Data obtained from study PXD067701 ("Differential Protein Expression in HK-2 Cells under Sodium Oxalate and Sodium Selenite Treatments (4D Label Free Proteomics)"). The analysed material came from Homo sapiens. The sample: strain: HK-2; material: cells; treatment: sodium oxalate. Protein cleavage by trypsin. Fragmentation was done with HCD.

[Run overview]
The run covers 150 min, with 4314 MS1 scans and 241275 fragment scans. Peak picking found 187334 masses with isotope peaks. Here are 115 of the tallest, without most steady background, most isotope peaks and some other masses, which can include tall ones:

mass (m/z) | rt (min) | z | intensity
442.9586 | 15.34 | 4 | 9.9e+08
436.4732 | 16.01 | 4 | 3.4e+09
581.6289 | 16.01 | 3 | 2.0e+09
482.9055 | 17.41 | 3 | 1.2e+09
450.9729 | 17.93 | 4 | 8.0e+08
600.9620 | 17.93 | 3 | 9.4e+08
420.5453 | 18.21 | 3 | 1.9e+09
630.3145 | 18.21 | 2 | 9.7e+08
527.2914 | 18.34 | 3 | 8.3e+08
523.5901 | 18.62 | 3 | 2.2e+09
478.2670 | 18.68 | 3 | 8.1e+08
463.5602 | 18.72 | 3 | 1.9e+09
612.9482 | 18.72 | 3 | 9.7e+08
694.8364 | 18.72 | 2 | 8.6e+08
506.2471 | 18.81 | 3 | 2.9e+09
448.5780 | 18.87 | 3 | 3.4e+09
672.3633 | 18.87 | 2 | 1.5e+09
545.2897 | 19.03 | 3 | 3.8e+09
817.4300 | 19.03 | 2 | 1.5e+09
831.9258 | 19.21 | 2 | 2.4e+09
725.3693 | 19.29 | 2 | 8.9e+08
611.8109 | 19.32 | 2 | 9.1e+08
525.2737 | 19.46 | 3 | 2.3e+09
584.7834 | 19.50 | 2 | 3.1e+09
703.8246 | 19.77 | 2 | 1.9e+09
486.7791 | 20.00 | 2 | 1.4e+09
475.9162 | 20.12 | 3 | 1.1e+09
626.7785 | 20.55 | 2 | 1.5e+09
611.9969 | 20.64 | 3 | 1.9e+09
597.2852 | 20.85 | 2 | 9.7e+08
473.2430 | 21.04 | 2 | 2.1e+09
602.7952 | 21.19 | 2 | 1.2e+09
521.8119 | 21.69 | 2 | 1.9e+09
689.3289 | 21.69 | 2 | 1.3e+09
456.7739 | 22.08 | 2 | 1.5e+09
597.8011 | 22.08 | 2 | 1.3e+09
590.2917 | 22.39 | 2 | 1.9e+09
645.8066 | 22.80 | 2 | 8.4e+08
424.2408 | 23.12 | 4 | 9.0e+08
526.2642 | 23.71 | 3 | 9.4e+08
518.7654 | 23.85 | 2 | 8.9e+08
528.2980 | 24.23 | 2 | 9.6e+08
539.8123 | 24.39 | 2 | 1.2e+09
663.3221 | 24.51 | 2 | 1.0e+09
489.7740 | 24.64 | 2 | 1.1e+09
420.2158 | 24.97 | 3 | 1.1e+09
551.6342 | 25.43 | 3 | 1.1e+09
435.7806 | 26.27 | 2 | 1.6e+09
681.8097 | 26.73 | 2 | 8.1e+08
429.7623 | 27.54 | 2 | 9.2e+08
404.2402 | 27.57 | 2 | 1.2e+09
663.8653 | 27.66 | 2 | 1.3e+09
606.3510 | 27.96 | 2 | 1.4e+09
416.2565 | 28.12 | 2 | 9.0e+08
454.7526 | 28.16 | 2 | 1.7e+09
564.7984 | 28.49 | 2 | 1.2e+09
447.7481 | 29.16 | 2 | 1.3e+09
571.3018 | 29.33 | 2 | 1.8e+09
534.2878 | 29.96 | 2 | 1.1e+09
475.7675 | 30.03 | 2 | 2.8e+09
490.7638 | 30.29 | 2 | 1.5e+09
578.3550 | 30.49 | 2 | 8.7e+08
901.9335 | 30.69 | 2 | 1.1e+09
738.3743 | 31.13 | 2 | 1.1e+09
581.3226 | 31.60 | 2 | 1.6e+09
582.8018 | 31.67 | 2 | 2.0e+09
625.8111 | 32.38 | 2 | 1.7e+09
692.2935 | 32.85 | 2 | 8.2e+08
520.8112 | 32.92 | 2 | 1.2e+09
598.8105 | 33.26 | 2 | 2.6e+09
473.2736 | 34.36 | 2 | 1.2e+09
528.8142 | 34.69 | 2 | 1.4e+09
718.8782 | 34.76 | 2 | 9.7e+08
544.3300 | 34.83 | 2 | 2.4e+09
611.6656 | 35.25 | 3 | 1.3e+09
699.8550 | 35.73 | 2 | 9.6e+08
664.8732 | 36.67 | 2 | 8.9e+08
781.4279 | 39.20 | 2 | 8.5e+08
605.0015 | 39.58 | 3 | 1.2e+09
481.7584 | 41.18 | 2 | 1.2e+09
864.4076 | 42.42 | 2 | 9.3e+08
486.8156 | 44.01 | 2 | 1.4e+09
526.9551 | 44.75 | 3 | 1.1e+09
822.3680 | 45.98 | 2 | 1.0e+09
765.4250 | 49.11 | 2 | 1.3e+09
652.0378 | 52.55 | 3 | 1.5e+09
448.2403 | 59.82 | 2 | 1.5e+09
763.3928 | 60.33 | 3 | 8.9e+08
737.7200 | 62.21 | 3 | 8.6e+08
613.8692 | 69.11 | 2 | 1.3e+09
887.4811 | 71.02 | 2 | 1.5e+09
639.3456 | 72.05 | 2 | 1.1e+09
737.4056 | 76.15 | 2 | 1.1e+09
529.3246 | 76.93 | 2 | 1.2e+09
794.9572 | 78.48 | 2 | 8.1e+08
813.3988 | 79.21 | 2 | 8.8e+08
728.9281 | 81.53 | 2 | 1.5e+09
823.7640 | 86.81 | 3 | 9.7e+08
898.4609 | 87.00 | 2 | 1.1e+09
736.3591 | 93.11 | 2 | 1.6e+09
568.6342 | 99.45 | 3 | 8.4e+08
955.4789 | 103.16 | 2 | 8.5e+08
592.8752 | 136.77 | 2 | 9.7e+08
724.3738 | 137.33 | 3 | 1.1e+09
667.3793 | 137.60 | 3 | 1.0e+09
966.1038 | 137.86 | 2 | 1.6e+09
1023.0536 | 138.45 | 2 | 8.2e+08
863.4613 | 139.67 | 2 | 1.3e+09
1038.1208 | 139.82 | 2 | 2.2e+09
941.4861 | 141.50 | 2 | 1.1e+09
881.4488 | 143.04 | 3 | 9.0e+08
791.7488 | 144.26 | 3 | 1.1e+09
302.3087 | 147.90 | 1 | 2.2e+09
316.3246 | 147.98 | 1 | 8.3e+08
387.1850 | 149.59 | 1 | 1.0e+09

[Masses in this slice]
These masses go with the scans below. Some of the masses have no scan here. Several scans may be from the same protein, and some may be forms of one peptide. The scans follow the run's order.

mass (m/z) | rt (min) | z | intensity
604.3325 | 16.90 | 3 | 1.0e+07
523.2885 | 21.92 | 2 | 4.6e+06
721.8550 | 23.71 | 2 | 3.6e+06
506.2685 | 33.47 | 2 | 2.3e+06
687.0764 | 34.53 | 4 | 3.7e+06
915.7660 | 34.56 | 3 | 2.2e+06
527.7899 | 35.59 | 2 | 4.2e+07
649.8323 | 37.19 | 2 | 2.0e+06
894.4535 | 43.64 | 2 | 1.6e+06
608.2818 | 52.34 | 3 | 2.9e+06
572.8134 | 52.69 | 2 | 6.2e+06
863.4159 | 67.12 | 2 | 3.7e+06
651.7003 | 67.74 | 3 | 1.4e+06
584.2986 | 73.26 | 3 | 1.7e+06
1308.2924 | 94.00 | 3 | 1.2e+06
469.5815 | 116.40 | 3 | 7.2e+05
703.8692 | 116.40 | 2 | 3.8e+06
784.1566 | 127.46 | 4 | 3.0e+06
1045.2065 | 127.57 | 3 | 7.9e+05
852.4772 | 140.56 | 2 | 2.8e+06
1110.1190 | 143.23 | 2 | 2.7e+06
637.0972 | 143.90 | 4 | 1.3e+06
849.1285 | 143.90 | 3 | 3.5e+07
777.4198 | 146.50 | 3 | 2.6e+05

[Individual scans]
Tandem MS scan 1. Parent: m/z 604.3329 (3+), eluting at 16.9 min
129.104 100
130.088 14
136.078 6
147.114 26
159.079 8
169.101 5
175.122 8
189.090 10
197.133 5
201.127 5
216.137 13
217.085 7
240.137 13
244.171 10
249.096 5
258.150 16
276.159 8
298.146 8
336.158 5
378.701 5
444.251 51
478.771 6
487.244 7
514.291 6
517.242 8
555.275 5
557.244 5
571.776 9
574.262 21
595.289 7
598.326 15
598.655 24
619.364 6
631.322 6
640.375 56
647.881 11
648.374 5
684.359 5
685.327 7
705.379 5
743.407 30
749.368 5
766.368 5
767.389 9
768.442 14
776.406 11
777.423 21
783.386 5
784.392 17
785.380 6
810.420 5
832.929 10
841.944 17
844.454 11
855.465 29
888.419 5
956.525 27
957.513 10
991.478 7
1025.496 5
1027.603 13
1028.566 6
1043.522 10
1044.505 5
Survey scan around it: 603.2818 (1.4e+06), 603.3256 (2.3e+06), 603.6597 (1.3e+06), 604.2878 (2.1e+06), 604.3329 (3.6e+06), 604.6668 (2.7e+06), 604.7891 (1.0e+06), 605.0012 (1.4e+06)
Top hit: KEGSDGPLATSKPVPAEK - 99%
Protein: Signal recognition particle receptor subunit alpha (SRPRA, P08240)
What each peak is:
m/z 129.104: y1-H2O
m/z 130.088: y1-NH3
m/z 147.114: y1
m/z 169.101: int PA
m/z 189.090: int TS
m/z 197.133: int PV
m/z 216.137: int SK
m/z 240.137: b2-H2O
m/z 258.150: b2
m/z 276.159: y2
m/z 298.146: b3-NH3
m/z 336.158: b7²⁺
m/z 444.251: y4
m/z 478.771: y9²⁺
m/z 514.291: y10²⁺
m/z 574.262: b6
m/z 598.326: prec-H2O³⁺
m/z 598.655: prec-NH3³⁺
m/z 619.364: y12²⁺
m/z 640.375: y6
m/z 647.881: y13²⁺
m/z 684.359: b14²⁺
m/z 705.379: y14²⁺
m/z 766.368: b8-H2O
m/z 777.423: y16²⁺
m/z 784.392: b8
m/z 832.929: b17²⁺
m/z 841.944: y17²⁺
m/z 1025.496: b11-H2O
m/z 1027.603: y10
m/z 1043.522: b11

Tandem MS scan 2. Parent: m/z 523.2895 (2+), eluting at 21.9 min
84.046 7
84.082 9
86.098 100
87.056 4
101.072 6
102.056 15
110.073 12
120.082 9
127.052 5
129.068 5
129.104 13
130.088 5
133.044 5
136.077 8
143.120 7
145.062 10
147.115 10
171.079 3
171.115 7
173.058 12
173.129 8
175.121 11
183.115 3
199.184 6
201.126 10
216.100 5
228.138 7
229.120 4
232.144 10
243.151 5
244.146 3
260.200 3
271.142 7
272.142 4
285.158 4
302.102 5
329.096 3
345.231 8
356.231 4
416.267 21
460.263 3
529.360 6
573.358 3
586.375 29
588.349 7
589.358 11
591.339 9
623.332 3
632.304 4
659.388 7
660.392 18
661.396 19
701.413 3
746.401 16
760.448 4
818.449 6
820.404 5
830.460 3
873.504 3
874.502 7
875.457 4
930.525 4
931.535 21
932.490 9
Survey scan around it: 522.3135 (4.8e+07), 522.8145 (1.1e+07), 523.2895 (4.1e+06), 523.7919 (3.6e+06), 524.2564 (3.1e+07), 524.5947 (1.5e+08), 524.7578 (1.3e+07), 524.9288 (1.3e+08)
Top hit: SGAEQLEALK - 75%
Protein: COP9 signalosome complex subunit 4 (COPS4, Q9BT78), if the peptide is right
What each peak is:
m/z 84.046: imm. E-H2O
m/z 84.082: imm. K-NH3
m/z 86.098: imm. L/I
m/z 101.072: imm. Q
m/z 102.056: imm. E
m/z 127.052: b2-H2O
m/z 129.104: y1-H2O
m/z 130.088: y1-NH3
m/z 145.062: b2
m/z 147.115: y1
m/z 216.100: b3
m/z 260.200: y2
m/z 573.358: y5
m/z 830.460: y7

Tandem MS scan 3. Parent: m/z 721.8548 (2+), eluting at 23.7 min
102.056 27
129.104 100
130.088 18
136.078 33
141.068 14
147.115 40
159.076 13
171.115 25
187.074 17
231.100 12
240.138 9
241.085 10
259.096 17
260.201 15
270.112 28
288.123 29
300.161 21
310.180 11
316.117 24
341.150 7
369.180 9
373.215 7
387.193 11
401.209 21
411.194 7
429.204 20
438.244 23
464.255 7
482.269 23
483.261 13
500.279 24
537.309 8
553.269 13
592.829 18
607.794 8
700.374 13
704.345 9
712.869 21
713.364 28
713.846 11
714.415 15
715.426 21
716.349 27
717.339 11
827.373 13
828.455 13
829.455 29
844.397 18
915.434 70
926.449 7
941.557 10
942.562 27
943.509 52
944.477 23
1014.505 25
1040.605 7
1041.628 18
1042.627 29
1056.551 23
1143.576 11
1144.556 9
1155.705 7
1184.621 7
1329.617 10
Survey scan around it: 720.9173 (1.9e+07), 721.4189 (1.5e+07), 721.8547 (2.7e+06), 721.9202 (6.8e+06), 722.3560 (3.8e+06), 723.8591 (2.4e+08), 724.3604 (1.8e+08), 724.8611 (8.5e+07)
Top hit: LGEEVAQYDGAYK - 99%
Protein: Pyruvate dehydrogenase E1 component subunit beta, mitochondrial (PDHB, P11177)
What each peak is:
m/z 102.056: imm. E
m/z 129.104: y1-H2O
m/z 130.088: y1-NH3
m/z 136.078: imm. Y
m/z 147.115: y1
m/z 171.115: b2
m/z 300.161: b3
m/z 310.180: y2
m/z 316.117: int GEE
m/z 401.209: a4
m/z 411.194: b4-H2O
m/z 429.204: b4
m/z 438.244: y4
m/z 553.269: y5
m/z 827.373: y7-NH3
m/z 844.397: y7
m/z 915.434: y8
m/z 1014.505: y9
m/z 1329.617: y12

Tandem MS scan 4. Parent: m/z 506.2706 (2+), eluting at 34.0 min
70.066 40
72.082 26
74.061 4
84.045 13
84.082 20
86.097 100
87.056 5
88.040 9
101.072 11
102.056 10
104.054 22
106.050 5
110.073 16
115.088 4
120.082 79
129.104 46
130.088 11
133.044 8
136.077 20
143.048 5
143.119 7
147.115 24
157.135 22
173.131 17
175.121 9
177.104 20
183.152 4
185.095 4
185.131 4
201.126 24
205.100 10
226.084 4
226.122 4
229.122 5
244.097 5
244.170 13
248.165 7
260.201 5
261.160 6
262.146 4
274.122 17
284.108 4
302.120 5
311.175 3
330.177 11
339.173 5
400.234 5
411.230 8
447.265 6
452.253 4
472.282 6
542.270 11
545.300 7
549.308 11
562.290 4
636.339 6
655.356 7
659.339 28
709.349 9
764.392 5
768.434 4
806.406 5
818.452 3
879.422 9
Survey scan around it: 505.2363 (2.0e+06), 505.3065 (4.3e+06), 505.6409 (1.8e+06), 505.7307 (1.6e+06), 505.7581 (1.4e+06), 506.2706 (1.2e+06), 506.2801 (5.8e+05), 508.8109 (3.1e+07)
Top hit: ENLLMYTK - 95%
Protein: Sphingomyelin phosphodiesterase 4 (SMPD4, Q9NXE4)
What each peak is:
m/z 74.061: imm. T
m/z 84.045: imm. E-H2O
m/z 84.082: imm. K-NH3
m/z 86.097: imm. L/I
m/z 87.056: imm. N
m/z 102.056: a1
m/z 104.054: imm. M
m/z 129.104: y1-H2O
m/z 130.088: y1-NH3
m/z 136.077: imm. Y
m/z 147.115: y1
m/z 226.084: b2-H2O
m/z 244.097: b2
m/z 248.165: y2
m/z 339.173: b3-H2O
m/z 411.230: y3
m/z 452.253: b4-H2O
m/z 542.270: y4
m/z 655.356: y5
m/z 768.434: y6

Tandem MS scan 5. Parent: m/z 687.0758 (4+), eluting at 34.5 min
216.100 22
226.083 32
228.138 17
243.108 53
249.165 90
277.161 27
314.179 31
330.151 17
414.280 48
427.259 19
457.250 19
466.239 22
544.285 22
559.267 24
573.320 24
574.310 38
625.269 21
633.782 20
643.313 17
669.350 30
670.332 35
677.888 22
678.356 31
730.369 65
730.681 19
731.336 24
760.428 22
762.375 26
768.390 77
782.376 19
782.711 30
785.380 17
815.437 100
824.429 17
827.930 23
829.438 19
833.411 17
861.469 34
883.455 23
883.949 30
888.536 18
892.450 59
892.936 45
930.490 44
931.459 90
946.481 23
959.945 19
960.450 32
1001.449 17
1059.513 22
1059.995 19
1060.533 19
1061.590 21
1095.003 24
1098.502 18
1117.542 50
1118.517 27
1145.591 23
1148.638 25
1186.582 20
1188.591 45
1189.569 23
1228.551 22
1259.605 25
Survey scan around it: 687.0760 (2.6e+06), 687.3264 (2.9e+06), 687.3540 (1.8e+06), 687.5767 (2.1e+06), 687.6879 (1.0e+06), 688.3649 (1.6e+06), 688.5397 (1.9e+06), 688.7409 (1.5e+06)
Top hit: NGASAGVAAQHSQC[+57.0215]FAAWYGHC[+57.0215]PGLK - 90%
Protein: Pyruvate dehydrogenase E1 component subunit beta, mitochondrial (PDHB, P11177)
What each peak is:
m/z 216.100: int GAS
m/z 226.083: b3-NH3
m/z 228.138: int AGV
m/z 243.108: b3
m/z 330.151: b4
m/z 414.280: y4
m/z 466.239: y8²⁺
m/z 559.267: y9²⁺
m/z 574.310: y5
m/z 768.390: y7
m/z 782.376: y21³⁺
m/z 782.711: y21³⁺ isotope
m/z 931.459: y8
m/z 959.945: y16²⁺
m/z 960.450: y16²⁺ isotope
m/z 1095.003: y19²⁺
m/z 1117.542: y9
m/z 1188.591: y10
m/z 1259.605: y11

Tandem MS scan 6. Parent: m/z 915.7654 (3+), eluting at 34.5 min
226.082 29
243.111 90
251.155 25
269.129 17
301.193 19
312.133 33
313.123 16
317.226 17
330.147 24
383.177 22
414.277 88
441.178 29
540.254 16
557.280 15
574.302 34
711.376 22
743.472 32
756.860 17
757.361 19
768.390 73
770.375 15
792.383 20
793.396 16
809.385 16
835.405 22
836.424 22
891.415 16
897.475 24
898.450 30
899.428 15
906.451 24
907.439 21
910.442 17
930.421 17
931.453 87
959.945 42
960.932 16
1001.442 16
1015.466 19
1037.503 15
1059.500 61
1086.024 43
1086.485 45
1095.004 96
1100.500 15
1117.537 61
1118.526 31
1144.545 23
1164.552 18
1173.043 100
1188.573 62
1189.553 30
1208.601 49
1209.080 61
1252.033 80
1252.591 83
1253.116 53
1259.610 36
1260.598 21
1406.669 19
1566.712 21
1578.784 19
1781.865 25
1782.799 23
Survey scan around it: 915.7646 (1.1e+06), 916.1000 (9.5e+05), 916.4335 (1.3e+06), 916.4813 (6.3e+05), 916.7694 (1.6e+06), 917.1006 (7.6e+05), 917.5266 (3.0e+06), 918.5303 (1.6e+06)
Same neutral mass as scan 5, at another charge and at about the same time. Recurring here: that scan's y5, y7, y8, y9, y10, y11, y16²⁺ and y19²⁺.
Top hit: NGASAGVAAQHSQC[+57.0215]FAAWYGHC[+57.0215]PGLK - 99%
Protein: Pyruvate dehydrogenase E1 component subunit beta, mitochondrial (PDHB, P11177)
What each peak is:
m/z 226.082: b3-NH3
m/z 243.111: b3
m/z 312.133: b4-H2O
m/z 313.123: b4-NH3
m/z 317.226: y3
m/z 330.147: b4
m/z 383.177: b5-H2O
m/z 414.277: y4
m/z 441.178: b6-NH3
m/z 540.254: b7-NH3
m/z 557.280: y5-NH3
m/z 574.302: y5
m/z 711.376: y6
m/z 768.390: y7
m/z 809.385: b10-H2O
m/z 891.415: y15²⁺
m/z 931.453: y8
m/z 959.945: y16²⁺
m/z 1015.466: y17-NH3²⁺
m/z 1059.500: y18²⁺
m/z 1086.485: b21²⁺
m/z 1095.004: y19²⁺
m/z 1100.500: y9-NH3
m/z 1117.537: y9
m/z 1144.545: y20²⁺
m/z 1164.552: y21-NH3²⁺
m/z 1173.043: y21²⁺
m/z 1188.573: y10
m/z 1259.610: y11
m/z 1406.669: y12
m/z 1566.712: y13

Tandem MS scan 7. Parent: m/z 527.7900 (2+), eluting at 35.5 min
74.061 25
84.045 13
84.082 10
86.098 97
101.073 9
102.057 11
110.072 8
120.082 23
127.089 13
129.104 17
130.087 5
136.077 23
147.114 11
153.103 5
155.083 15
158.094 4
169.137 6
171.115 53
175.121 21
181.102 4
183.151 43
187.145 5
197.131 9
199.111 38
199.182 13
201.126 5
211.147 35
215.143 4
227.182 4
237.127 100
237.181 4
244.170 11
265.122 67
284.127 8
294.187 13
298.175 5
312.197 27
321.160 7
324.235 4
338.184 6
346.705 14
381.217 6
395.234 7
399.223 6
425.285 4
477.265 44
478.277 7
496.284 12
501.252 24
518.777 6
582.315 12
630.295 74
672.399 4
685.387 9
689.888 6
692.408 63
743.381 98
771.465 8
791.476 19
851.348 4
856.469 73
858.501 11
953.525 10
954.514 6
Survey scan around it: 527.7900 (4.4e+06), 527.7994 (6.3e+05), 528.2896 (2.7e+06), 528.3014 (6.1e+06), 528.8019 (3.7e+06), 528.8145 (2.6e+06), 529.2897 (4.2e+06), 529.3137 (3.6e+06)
Top hit: TPLIEYYR - 99%
Protein: Adenylate kinase 2, mitochondrial (AK2, P54819)
What each peak is:
m/z 74.061: a1
m/z 84.045: imm. E-H2O
m/z 86.098: imm. L/I
m/z 102.057: imm. E
m/z 136.077: imm. Y
m/z 158.094: y1-NH3
m/z 171.115: a2
m/z 175.121: y1
m/z 181.102: b2-H2O
m/z 183.151: int PL-CO
m/z 199.111: b2
m/z 211.147: int PL
m/z 294.187: b3-H2O
m/z 312.197: b3
m/z 321.160: y2-NH3
m/z 324.235: int PLI
m/z 338.184: y2
m/z 425.285: b4
m/z 477.265: y7²⁺
m/z 501.252: y3
m/z 518.777: prec-H2O²⁺
m/z 630.295: y4
m/z 743.381: y5
m/z 856.469: y6
m/z 953.525: y7

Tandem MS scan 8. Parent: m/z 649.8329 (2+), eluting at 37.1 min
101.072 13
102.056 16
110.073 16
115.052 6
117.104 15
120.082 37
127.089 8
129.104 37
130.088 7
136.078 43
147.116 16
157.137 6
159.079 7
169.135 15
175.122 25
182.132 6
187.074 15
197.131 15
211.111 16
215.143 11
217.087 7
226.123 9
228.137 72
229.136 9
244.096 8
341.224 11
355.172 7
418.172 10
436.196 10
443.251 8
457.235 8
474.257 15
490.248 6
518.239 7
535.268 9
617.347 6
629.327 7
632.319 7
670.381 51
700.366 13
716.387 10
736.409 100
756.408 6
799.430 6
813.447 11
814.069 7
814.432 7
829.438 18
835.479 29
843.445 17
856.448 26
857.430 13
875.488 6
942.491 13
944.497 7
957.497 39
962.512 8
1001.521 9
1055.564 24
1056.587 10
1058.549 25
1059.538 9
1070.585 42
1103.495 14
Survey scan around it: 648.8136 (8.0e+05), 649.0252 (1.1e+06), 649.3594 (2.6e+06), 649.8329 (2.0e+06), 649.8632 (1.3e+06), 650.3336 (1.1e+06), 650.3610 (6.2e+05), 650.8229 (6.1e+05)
Top hit: GGEGYVPTSYLR - 70%
Protein: Cdc42-interacting protein 4 (TRIP10, Q15642), if the peptide is right
What each peak is:
m/z 102.056: imm. E
m/z 115.052: b2
m/z 136.078: imm. Y
m/z 175.122: y1
m/z 244.096: b3
m/z 736.409: y6
m/z 835.479: y7
m/z 1055.564: y9

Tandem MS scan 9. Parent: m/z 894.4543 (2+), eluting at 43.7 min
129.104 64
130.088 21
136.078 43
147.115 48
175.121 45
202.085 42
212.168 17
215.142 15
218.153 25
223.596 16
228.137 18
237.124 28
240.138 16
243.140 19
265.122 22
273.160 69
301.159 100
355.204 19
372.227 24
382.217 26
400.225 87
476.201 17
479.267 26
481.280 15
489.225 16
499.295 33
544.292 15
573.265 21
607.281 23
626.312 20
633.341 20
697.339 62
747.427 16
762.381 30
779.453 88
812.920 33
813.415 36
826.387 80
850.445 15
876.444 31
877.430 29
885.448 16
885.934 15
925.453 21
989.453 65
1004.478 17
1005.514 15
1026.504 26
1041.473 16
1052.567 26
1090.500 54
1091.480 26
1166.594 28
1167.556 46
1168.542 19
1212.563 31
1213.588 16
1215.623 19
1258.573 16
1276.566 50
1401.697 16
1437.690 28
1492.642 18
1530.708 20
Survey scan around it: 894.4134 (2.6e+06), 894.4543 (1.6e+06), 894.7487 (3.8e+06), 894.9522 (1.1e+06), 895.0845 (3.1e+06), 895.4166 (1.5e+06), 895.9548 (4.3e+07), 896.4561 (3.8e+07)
Top hit: KEEADYSAFGTDTLIK - 90%
Protein: Partitioning defective 6 homolog beta (PARD6B, Q9BYG5)
What each peak is:
m/z 129.104: y1-H2O
m/z 130.088: y1-NH3
m/z 136.078: imm. Y
m/z 147.115: y1
m/z 240.138: b2-H2O
m/z 747.427: y7
m/z 885.448: prec-H2O²⁺
m/z 885.934: prec-NH3²⁺
m/z 1052.567: y10
m/z 1215.623: y11
m/z 1401.697: y13
m/z 1530.708: y14

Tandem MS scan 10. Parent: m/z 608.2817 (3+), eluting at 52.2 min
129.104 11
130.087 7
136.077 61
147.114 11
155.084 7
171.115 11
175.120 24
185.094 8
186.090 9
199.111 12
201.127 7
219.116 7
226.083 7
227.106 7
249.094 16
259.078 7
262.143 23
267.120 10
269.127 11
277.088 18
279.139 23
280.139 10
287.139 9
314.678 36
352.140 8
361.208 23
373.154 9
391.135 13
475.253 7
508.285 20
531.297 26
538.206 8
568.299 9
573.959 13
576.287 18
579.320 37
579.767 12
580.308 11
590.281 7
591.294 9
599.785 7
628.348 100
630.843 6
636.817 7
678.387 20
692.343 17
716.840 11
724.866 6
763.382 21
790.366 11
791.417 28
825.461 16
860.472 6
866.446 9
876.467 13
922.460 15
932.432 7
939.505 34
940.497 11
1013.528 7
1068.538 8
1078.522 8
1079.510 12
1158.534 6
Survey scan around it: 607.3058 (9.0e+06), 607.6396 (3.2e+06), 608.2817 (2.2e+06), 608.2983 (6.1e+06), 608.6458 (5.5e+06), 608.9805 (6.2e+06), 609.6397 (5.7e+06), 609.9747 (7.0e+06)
Top hit: ENFC[+57.0215]VC[+57.0215]HLATGDMLR - 90%
Protein: Adenylate kinase 2, mitochondrial (AK2, P54819)
What each peak is:
m/z 175.120: y1
m/z 226.083: b2-H2O
m/z 373.154: b3-H2O
m/z 591.294: y5
m/z 636.817: y11²⁺
m/z 692.343: y6
m/z 716.840: y12²⁺
m/z 763.382: y7
m/z 790.366: y13²⁺
m/z 876.467: y8
m/z 1013.528: y9

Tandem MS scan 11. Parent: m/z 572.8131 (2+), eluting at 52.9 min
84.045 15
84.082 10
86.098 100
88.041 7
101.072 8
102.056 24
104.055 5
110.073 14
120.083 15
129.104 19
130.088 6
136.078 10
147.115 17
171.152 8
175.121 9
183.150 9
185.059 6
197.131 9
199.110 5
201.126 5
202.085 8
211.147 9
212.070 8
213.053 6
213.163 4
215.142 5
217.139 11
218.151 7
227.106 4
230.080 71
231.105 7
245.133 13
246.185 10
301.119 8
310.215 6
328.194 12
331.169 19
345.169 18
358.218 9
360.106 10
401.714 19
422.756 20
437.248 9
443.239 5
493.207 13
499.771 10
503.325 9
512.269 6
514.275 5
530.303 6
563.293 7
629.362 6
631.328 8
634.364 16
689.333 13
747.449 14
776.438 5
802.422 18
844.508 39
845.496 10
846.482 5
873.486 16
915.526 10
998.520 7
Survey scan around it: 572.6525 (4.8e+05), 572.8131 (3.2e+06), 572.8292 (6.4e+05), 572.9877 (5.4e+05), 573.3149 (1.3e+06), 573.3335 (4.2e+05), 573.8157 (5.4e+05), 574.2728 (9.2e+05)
Top hit: DNAPLMTALAK - 99%
Protein: Signal recognition particle receptor subunit alpha (SRPRA, P08240)
What each peak is:
m/z 84.082: imm. K-NH3
m/z 86.098: imm. L/I
m/z 88.041: a1
m/z 104.055: imm. M
m/z 129.104: y1-H2O
m/z 130.088: y1-NH3
m/z 147.115: y1
m/z 183.150: int PL-CO
m/z 201.126: y2-NH3
m/z 202.085: a2
m/z 211.147: int PL
m/z 212.070: b2-H2O
m/z 213.053: b2-NH3
m/z 217.139: int LM-CO
m/z 218.151: y2
m/z 230.080: b2
m/z 245.133: int LM
m/z 301.119: b3
m/z 422.756: y8²⁺
m/z 443.239: int PLMT
m/z 503.325: y5
m/z 514.275: int PLMTA
m/z 634.364: y6
m/z 747.449: y7
m/z 844.508: y8
m/z 915.526: y9
m/z 998.520: b10

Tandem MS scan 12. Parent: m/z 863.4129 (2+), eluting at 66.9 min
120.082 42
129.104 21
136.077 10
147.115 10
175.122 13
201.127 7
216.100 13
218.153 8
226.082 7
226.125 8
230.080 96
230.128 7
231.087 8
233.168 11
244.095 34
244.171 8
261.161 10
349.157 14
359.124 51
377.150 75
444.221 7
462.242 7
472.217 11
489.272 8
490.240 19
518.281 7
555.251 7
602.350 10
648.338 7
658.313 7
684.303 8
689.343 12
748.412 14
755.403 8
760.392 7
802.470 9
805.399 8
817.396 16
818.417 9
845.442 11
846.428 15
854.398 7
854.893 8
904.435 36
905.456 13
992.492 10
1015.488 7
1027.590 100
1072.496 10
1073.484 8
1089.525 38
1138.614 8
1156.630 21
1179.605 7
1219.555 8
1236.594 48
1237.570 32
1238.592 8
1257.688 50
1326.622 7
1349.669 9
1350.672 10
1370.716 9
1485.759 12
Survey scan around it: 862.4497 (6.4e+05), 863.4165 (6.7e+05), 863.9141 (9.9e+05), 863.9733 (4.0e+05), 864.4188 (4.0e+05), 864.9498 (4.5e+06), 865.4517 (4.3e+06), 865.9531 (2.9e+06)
Top hit: DNFIFGQSGAGNNWAK - 99%
Protein: Tubulin beta-3 chain (TUBB3, Q13509)
What each peak is:
m/z 120.082: imm. F
m/z 129.104: y1-H2O
m/z 147.115: y1
m/z 201.127: y2-NH3
m/z 216.100: int QS
m/z 218.153: y2
m/z 230.080: b2
m/z 233.168: int FI-CO
m/z 261.161: int FI
m/z 349.157: a3
m/z 377.150: b3
m/z 462.242: a4
m/z 472.217: b4-H2O
m/z 490.240: b4
m/z 518.281: y4
m/z 689.343: y6
m/z 760.392: y7
m/z 817.396: y8
m/z 854.398: prec-H2O²⁺
m/z 854.893: prec-NH3²⁺
m/z 904.435: y9
m/z 1015.488: y10-NH3
m/z 1072.496: y11-NH3
m/z 1089.525: y11
m/z 1219.555: y12-NH3
m/z 1236.594: y12
m/z 1349.669: y13
m/z 1350.672: y13 isotope

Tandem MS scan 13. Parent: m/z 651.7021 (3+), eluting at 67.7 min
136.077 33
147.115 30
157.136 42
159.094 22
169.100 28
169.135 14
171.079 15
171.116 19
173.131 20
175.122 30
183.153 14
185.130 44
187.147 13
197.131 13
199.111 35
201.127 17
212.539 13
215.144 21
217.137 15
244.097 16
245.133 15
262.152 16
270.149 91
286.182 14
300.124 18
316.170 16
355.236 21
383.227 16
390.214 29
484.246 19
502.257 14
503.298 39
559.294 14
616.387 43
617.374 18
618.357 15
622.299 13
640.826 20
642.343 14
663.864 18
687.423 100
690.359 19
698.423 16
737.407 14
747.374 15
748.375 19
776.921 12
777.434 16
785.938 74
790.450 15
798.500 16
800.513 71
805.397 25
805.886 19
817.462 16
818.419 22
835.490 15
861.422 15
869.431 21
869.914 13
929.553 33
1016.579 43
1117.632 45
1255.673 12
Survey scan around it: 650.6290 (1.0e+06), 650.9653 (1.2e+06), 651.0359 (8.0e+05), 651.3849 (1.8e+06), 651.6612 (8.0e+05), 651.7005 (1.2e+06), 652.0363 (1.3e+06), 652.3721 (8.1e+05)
Top hit: TPAIPFASYGLHHTSLLK - 99%
Protein: Sphingomyelin phosphodiesterase 4 (SMPD4, Q9NXE4)
What each peak is:
m/z 136.077: imm. Y
m/z 147.115: y1
m/z 171.116: a2
m/z 187.147: y3²⁺
m/z 199.111: b2
m/z 270.149: b3
m/z 316.170: int PFA
m/z 355.236: a4
m/z 383.227: b4
m/z 503.298: y9²⁺
m/z 663.864: y12²⁺
m/z 698.423: y6
m/z 737.407: y13²⁺
m/z 747.374: b14²⁺
m/z 776.921: y14-H2O²⁺
m/z 777.434: y14-NH3²⁺
m/z 785.938: y14²⁺
m/z 817.462: y7-H2O
m/z 835.490: y7
m/z 1255.673: y11

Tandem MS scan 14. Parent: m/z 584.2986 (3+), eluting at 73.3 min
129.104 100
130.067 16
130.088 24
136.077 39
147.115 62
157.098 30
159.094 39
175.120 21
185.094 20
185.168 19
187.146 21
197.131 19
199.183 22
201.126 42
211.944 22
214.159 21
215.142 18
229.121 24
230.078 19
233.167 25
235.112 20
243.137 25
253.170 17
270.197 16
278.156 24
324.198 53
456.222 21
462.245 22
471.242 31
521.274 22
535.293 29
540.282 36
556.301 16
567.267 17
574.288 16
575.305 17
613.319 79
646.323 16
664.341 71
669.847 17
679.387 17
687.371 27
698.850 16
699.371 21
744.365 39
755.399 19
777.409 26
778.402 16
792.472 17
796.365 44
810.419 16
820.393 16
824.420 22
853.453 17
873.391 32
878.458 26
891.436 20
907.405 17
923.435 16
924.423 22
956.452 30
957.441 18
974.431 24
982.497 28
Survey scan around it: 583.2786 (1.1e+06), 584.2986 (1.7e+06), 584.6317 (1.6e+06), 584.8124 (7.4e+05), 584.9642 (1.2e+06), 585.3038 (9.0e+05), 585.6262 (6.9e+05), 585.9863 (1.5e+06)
Top hit: IRPMDMETIEASVMK - 99%
Protein: Pyruvate dehydrogenase E1 component subunit beta, mitochondrial (PDHB, P11177)
What each peak is:
m/z 129.104: y1-H2O
m/z 130.088: y1-NH3
m/z 147.115: y1
m/z 175.120: b3-H2O²⁺
m/z 253.170: b2-NH3
m/z 270.197: b2
m/z 278.156: y2
m/z 535.293: y5
m/z 613.319: b5
m/z 646.323: y6-H2O
m/z 664.341: y6
m/z 744.365: b6
m/z 777.409: y7
m/z 873.391: b7
m/z 878.458: y8
m/z 956.452: b8-H2O
m/z 957.441: b8-NH3
m/z 974.431: b8

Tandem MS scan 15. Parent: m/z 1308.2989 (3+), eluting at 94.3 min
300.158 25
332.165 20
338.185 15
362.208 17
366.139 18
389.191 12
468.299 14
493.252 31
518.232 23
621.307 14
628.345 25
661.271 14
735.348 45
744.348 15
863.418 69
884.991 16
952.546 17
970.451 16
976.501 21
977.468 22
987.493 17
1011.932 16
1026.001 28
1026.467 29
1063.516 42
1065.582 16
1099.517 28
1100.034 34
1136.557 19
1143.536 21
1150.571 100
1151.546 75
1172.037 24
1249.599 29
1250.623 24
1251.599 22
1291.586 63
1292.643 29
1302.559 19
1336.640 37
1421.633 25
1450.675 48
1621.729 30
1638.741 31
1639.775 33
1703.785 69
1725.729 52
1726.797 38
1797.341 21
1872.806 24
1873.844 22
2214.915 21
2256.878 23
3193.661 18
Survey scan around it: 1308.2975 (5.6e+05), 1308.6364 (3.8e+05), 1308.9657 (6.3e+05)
Top hit: SMIGEPTNFVHTAHVGSGDLFSGMNSVSSIQNQMQSK - 99%
Protein: CDC42 small effector protein 2 (CDC42SE2, Q9NRR3)
What each peak is:
m/z 300.158: int IGE
m/z 332.165: b3
m/z 338.185: int VHT
m/z 362.208: y3
m/z 389.191: b4
m/z 493.252: y4
m/z 518.232: b5
m/z 621.307: y5
m/z 735.348: y6
m/z 863.418: y7
m/z 976.501: y8
m/z 1026.001: b20²⁺
m/z 1063.516: y9
m/z 1099.517: b21²⁺
m/z 1150.571: y10
m/z 1151.546: y22²⁺
m/z 1249.599: y11
m/z 1336.640: y12
m/z 1421.633: b28-H2O²⁺
m/z 1450.675: y13
m/z 1621.729: y15-NH3
m/z 1638.741: y15

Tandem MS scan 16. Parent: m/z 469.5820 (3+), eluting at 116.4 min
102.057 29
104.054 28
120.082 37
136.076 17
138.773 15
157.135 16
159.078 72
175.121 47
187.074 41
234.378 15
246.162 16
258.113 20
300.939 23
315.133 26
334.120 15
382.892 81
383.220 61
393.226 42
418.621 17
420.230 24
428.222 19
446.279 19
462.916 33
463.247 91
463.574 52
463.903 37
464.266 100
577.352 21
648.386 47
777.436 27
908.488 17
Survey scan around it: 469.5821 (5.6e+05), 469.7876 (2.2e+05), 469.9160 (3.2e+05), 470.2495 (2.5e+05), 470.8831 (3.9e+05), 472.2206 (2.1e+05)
Top hit: DAAGIAMEAIAFAR - 99%
Protein: Signal recognition particle receptor subunit alpha (SRPRA, P08240)
What each peak is:
m/z 102.057: imm. E
m/z 104.054: imm. M
m/z 120.082: imm. F
m/z 159.078: a2
m/z 175.121: y1
m/z 187.074: b2
m/z 246.162: y2
m/z 258.113: b3
m/z 315.133: b4
m/z 393.226: y3
m/z 428.222: b5
m/z 463.574: prec-H2O³⁺
m/z 463.903: prec-NH3³⁺
m/z 464.266: y4
m/z 577.352: y5
m/z 648.386: y6
m/z 777.436: y7
m/z 908.488: y8

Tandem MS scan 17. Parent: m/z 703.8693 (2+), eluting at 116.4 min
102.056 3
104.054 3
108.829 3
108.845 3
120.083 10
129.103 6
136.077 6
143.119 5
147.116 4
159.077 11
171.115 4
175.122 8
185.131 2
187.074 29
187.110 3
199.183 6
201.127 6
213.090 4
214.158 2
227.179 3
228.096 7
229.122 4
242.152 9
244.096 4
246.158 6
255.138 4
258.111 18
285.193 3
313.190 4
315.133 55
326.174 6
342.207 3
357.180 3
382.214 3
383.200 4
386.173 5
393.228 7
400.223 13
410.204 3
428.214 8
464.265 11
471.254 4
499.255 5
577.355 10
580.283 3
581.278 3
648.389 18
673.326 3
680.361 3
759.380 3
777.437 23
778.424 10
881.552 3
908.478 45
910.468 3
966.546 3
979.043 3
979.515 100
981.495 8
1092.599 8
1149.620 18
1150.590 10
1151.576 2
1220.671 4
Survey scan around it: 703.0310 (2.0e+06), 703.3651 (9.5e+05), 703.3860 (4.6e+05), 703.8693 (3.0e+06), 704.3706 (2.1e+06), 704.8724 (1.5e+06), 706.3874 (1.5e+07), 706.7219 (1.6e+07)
Same neutral mass as scan 16, in a different charge state and at about the same time. Shared peaks include that scan's y1, y2, y3, y4, y5, y6, y7 and y8.
Top hit: DAAGIAMEAIAFAR - 99%
Protein: Signal recognition particle receptor subunit alpha (SRPRA, P08240)
What each peak is:
m/z 102.056: imm. E
m/z 104.054: imm. M
m/z 120.083: imm. F
m/z 143.119: int GI-CO
m/z 159.077: a2
m/z 171.115: int GI
m/z 175.122: y1
m/z 185.131: int IA
m/z 187.074: b2
m/z 242.152: int AGI
m/z 246.158: y2
m/z 258.111: b3
m/z 313.190: int AAGI
m/z 315.133: b4
m/z 393.228: y3
m/z 400.223: a5
m/z 410.204: b5-H2O
m/z 428.214: b5
m/z 464.265: y4
m/z 499.255: b6
m/z 577.355: y5
m/z 648.389: y6
m/z 777.437: y7
m/z 908.478: y8
m/z 979.515: y9
m/z 1092.599: y10
m/z 1149.620: y11
m/z 1220.671: y12

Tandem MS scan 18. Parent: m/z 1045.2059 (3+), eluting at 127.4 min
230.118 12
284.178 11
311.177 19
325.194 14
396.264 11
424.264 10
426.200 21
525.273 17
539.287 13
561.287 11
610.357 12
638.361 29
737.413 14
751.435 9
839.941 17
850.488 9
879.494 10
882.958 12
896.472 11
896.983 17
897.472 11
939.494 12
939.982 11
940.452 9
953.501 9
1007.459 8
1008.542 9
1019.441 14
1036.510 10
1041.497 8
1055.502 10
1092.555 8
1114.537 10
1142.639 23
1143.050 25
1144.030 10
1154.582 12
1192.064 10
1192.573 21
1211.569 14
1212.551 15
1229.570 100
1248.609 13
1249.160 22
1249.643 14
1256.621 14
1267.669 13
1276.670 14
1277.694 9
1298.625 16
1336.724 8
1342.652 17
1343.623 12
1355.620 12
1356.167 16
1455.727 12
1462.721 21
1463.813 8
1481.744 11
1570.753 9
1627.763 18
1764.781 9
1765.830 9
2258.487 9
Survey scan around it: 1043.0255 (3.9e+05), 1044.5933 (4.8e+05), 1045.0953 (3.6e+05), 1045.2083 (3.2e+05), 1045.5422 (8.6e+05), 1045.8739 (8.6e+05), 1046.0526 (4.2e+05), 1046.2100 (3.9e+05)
Top hit: IPNVDVLVGYADIHGDLLPINNDDNYHK - 90%
Protein: Partitioning defective 6 homolog beta (PARD6B, Q9BYG5)
What each peak is:
m/z 396.264: a4
m/z 424.264: b4
m/z 426.200: int PNVD
m/z 525.273: int PNVDV
m/z 539.287: b5
m/z 561.287: y4
m/z 610.357: a6
m/z 638.361: b6
m/z 751.435: b7
m/z 839.941: b16²⁺
m/z 850.488: b8
m/z 896.472: b17²⁺
m/z 1192.064: y21²⁺
m/z 1192.573: y21²⁺ isotope
m/z 1212.551: y10-NH3
m/z 1229.570: y10
m/z 1248.609: y22²⁺
m/z 1342.652: y11
m/z 1455.727: y12
m/z 1570.753: y13
m/z 1627.763: y14

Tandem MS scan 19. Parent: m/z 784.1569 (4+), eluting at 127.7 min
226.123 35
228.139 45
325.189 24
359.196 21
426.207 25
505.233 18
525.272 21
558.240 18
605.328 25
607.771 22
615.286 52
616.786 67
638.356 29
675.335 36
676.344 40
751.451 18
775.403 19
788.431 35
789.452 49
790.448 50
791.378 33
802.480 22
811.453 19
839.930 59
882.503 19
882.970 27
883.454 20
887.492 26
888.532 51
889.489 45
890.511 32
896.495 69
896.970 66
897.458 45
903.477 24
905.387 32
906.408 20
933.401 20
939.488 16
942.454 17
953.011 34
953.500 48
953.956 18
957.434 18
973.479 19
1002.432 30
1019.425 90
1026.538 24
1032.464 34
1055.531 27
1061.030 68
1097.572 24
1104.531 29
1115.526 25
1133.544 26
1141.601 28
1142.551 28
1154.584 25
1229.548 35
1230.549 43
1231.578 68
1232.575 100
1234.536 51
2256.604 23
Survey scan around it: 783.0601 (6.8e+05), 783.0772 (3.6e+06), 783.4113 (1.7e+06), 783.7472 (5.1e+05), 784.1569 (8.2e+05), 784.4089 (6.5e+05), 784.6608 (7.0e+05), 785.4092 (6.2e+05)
Same neutral mass as scan 18, in a different charge state and at about the same time. Recurring here: that scan's b6, b7, b16²⁺ and y10.
Top hit: IPNVDVLVGYADIHGDLLPINNDDNYHK - 90%
Protein: Partitioning defective 6 homolog beta (PARD6B, Q9BYG5)
What each peak is:
m/z 325.189: b3
m/z 525.272: int PNVDV
m/z 558.240: y9-NH3²⁺
m/z 615.286: y10²⁺
m/z 638.356: b6
m/z 751.451: b7
m/z 839.930: b16²⁺
m/z 890.511: b9-NH3
m/z 905.387: y7
m/z 953.011: b18²⁺
m/z 1019.425: y8
m/z 1133.544: y20-H2O²⁺
m/z 1142.551: y20²⁺
m/z 1229.548: y10
m/z 1230.549: y10 isotope

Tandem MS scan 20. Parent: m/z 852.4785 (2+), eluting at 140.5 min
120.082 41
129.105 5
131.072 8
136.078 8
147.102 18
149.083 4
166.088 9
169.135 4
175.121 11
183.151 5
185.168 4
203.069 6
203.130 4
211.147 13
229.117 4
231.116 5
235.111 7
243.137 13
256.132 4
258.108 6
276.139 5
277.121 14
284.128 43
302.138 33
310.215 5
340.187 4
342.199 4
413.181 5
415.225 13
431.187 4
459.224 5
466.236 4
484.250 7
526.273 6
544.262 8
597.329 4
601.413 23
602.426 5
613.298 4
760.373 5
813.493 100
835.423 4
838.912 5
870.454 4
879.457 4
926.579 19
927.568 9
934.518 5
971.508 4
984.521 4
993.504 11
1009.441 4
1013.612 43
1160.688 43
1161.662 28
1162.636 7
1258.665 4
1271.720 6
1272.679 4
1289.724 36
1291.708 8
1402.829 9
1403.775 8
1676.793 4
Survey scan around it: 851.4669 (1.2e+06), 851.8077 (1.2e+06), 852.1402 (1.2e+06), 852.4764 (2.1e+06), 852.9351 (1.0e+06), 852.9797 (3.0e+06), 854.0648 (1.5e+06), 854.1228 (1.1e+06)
Top hit: DSVIEFSIPDSLLIR - 99%
Protein: Adenylate kinase 2, mitochondrial (AK2, P54819)
What each peak is:
m/z 120.082: imm. F
m/z 175.121: y1
m/z 183.151: int IP-CO
m/z 203.069: b2
m/z 211.147: int IP
m/z 235.111: int FS
m/z 243.137: int IE
m/z 277.121: int EF
m/z 284.128: b3-H2O
m/z 302.138: b3
m/z 415.225: b4
m/z 544.262: b5
m/z 601.413: y5
m/z 813.493: y7
m/z 926.579: y8
m/z 1013.612: y9
m/z 1160.688: y10
m/z 1271.720: y11-H2O
m/z 1289.724: y11

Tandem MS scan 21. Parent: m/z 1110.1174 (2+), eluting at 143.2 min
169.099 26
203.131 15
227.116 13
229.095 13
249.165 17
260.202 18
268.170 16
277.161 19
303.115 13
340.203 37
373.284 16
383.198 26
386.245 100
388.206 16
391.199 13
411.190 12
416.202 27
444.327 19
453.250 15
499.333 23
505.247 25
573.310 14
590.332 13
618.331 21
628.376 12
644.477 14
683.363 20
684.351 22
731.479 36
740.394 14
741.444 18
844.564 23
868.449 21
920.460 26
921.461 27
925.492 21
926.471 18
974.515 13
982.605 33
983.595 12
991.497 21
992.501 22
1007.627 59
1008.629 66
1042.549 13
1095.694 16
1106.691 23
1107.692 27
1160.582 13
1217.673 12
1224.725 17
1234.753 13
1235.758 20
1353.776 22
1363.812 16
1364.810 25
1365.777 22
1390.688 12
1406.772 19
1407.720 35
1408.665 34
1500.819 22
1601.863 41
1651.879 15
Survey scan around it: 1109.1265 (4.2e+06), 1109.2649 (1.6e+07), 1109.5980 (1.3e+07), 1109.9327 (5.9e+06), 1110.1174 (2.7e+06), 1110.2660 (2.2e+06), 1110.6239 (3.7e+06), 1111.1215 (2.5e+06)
Top hit: LYNNITFEELGALLEIPAAK - 99%
Protein: COP9 signalosome complex subunit 4 (COPS4, Q9BT78)
What each peak is:
m/z 249.165: a2
m/z 277.161: b2
m/z 386.245: y4
m/z 391.199: b3
m/z 499.333: y5
m/z 505.247: b4
m/z 590.332: a5
m/z 618.331: b5
m/z 628.376: y6
m/z 741.444: y7
m/z 982.605: y10
m/z 1095.694: y11
m/z 1224.725: y12
m/z 1353.776: y13
m/z 1500.819: y14
m/z 1601.863: y15

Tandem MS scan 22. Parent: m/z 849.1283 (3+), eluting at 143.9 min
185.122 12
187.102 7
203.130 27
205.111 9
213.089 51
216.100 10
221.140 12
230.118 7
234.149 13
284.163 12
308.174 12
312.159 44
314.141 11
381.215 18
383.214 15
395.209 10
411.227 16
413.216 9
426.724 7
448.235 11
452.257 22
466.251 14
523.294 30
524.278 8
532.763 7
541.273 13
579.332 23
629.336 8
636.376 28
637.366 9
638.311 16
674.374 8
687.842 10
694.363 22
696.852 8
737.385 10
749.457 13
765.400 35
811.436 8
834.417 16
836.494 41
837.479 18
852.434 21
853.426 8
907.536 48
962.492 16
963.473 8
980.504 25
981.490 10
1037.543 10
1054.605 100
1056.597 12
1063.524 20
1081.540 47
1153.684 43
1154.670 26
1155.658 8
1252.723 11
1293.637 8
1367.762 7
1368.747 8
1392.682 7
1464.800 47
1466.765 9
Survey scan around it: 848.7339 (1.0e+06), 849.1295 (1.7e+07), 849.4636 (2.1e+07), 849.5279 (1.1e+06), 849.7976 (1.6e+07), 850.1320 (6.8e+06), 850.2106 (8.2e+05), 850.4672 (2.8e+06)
Top hit: GIHSAIDASQTPDVVFASILAAFSK - 99%
Protein: Adenylate kinase 2, mitochondrial (AK2, P54819)
What each peak is:
m/z 213.089: int PD
m/z 216.100: int SQ
m/z 230.118: int QT
m/z 234.149: y2
m/z 308.174: b3
m/z 312.159: int PDV
m/z 314.141: int TPD
m/z 381.215: y3
m/z 395.209: b4
m/z 411.227: int PDVV
m/z 426.724: b9²⁺
m/z 448.235: b5-H2O
m/z 452.257: y4
m/z 466.251: b5
m/z 523.294: y5
m/z 532.763: b11-NH3²⁺
m/z 541.273: b11²⁺
m/z 579.332: b6
m/z 629.336: int PDVVFA
m/z 636.376: y6
m/z 638.311: b13-H2O²⁺
m/z 687.842: b14-H2O²⁺
m/z 694.363: b7
m/z 696.852: b14²⁺
m/z 737.385: b15-H2O²⁺
m/z 749.457: y7
m/z 765.400: b8
m/z 834.417: b9-H2O
m/z 836.494: y8
m/z 852.434: b9
m/z 907.536: y9
m/z 962.492: b10-H2O
m/z 963.473: b10-NH3
m/z 980.504: b10
m/z 1054.605: y10
m/z 1063.524: b11-H2O
m/z 1081.540: b11
m/z 1153.684: y11
m/z 1252.723: y12
m/z 1293.637: b13
m/z 1367.762: y13
m/z 1392.682: b14
m/z 1464.800: y14

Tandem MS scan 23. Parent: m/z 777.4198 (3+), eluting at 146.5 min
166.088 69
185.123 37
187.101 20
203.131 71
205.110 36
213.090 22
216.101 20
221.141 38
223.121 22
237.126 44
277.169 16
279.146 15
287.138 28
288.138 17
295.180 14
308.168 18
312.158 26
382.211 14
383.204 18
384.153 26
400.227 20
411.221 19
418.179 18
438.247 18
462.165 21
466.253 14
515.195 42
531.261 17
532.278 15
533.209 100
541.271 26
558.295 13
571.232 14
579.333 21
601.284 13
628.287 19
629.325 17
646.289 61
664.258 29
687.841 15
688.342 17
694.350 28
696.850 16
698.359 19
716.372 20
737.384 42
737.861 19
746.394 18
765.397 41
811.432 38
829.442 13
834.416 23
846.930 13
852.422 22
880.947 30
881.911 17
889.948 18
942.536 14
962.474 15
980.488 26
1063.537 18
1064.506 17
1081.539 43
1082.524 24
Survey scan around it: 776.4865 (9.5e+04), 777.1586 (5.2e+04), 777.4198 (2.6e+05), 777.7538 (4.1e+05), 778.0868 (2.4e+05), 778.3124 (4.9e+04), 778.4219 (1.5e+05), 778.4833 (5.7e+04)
Relative to scan 22, this peptide measures about 215.13 Da lighter. Recurring here: that scan's b6, b7, b8, b9, b10, b11, b11²⁺ and b14²⁺. Shifted by that mass: that scan's y3 to 166.088 (y1 here), y4 to 237.126 (y2 here), y5 to 308.168 (y3 here).
Top hit: GIHSAIDASQTPDVVFASILAAF - 90%
Protein: Adenylate kinase 2, mitochondrial (AK2, P54819)
What each peak is:
m/z 166.088: y1
m/z 237.126: y2
m/z 287.138: int ASQ
m/z 308.168: y3
m/z 312.158: int PDV
m/z 383.204: b8²⁺
m/z 438.247: a5
m/z 466.253: b5
m/z 541.271: b11²⁺
m/z 558.295: int PDVVF
m/z 579.333: b6
m/z 687.841: b14-H2O²⁺
m/z 688.342: b14-NH3²⁺
m/z 694.350: b7
m/z 696.850: b14²⁺
m/z 737.384: b15-H2O²⁺
m/z 737.861: b15-NH3²⁺
m/z 746.394: b15²⁺
m/z 765.397: b8
m/z 834.416: b9-H2O
m/z 846.930: b17-NH3²⁺
m/z 852.422: b9
m/z 889.948: b18-H2O²⁺
m/z 962.474: b10-H2O
m/z 980.488: b10
m/z 1063.537: b11-H2O
m/z 1064.506: b11-NH3
m/z 1081.539: b11

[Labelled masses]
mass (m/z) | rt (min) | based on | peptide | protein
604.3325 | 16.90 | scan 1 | KEGSDGPLATSKPVPAEK | SRPRA
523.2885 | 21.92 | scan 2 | SGAEQLEALK (uncertain) | COPS4, if the peptide is right
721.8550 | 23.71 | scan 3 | LGEEVAQYDGAYK | PDHB
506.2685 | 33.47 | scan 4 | ENLLMYTK | SMPD4
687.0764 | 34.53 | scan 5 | NGASAGVAAQHSQC[+57.0215]FAAWYGHC[+57.0215]PGLK | PDHB
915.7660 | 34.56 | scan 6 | NGASAGVAAQHSQC[+57.0215]FAAWYGHC[+57.0215]PGLK | PDHB
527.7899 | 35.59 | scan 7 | TPLIEYYR | AK2
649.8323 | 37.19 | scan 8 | GGEGYVPTSYLR (uncertain) | TRIP10, if the peptide is right
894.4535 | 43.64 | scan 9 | KEEADYSAFGTDTLIK | PARD6B
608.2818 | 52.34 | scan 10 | ENFC[+57.0215]VC[+57.0215]HLATGDMLR | AK2
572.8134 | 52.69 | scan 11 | DNAPLMTALAK | SRPRA
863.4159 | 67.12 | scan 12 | DNFIFGQSGAGNNWAK | TUBB3
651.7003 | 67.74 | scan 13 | TPAIPFASYGLHHTSLLK | SMPD4
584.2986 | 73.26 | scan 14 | IRPMDMETIEASVMK | PDHB
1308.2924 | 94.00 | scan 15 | SMIGEPTNFVHTAHVGSGDLFSGMNSVSSIQNQMQSK | CDC42SE2
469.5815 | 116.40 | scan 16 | DAAGIAMEAIAFAR | SRPRA
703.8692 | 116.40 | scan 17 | DAAGIAMEAIAFAR | SRPRA
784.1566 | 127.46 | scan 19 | IPNVDVLVGYADIHGDLLPINNDDNYHK | PARD6B
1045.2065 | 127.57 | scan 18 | IPNVDVLVGYADIHGDLLPINNDDNYHK | PARD6B
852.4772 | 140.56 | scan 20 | DSVIEFSIPDSLLIR | AK2
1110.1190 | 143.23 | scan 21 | LYNNITFEELGALLEIPAAK | COPS4
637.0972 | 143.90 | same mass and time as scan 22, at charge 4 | GIHSAIDASQTPDVVFASILAAFSK | AK2
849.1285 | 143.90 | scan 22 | GIHSAIDASQTPDVVFASILAAFSK | AK2
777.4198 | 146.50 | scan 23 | GIHSAIDASQTPDVVFASILAAF | AK2

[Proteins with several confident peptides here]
- Scans 1, 11, 16 and 17: 3 peptides of Signal recognition particle receptor subunit alpha (SRPRA, P08240). These scans cover residues 174-191, 497-510 and 527-537 of its 638 residues.
- Scans 3, 5, 6 and 14: 3 peptides of Pyruvate dehydrogenase E1 component subunit beta, mitochondrial (PDHB, P11177). These scans cover residues 56-68, 148-173 and 271-285 of its 359 residues.
- Scans 4 and 13: 2 peptides of Sphingomyelin phosphodiesterase 4 (SMPD4, Q9NXE4). These scans cover residues 260-277 and 475-482 of its 866 residues.
- Scans 7, 10, 20, 22 and 23: 5 peptides of Adenylate kinase 2, mitochondrial (AK2, P54819). These scans cover residues 37-51, 123-137, 195-202 and 205-229 of its 239 residues.
- Scans 9, 18 and 19: 2 peptides of Partitioning defective 6 homolog beta (PARD6B, Q9BYG5). These scans cover residues 53-80 and 96-111 of its 372 residues.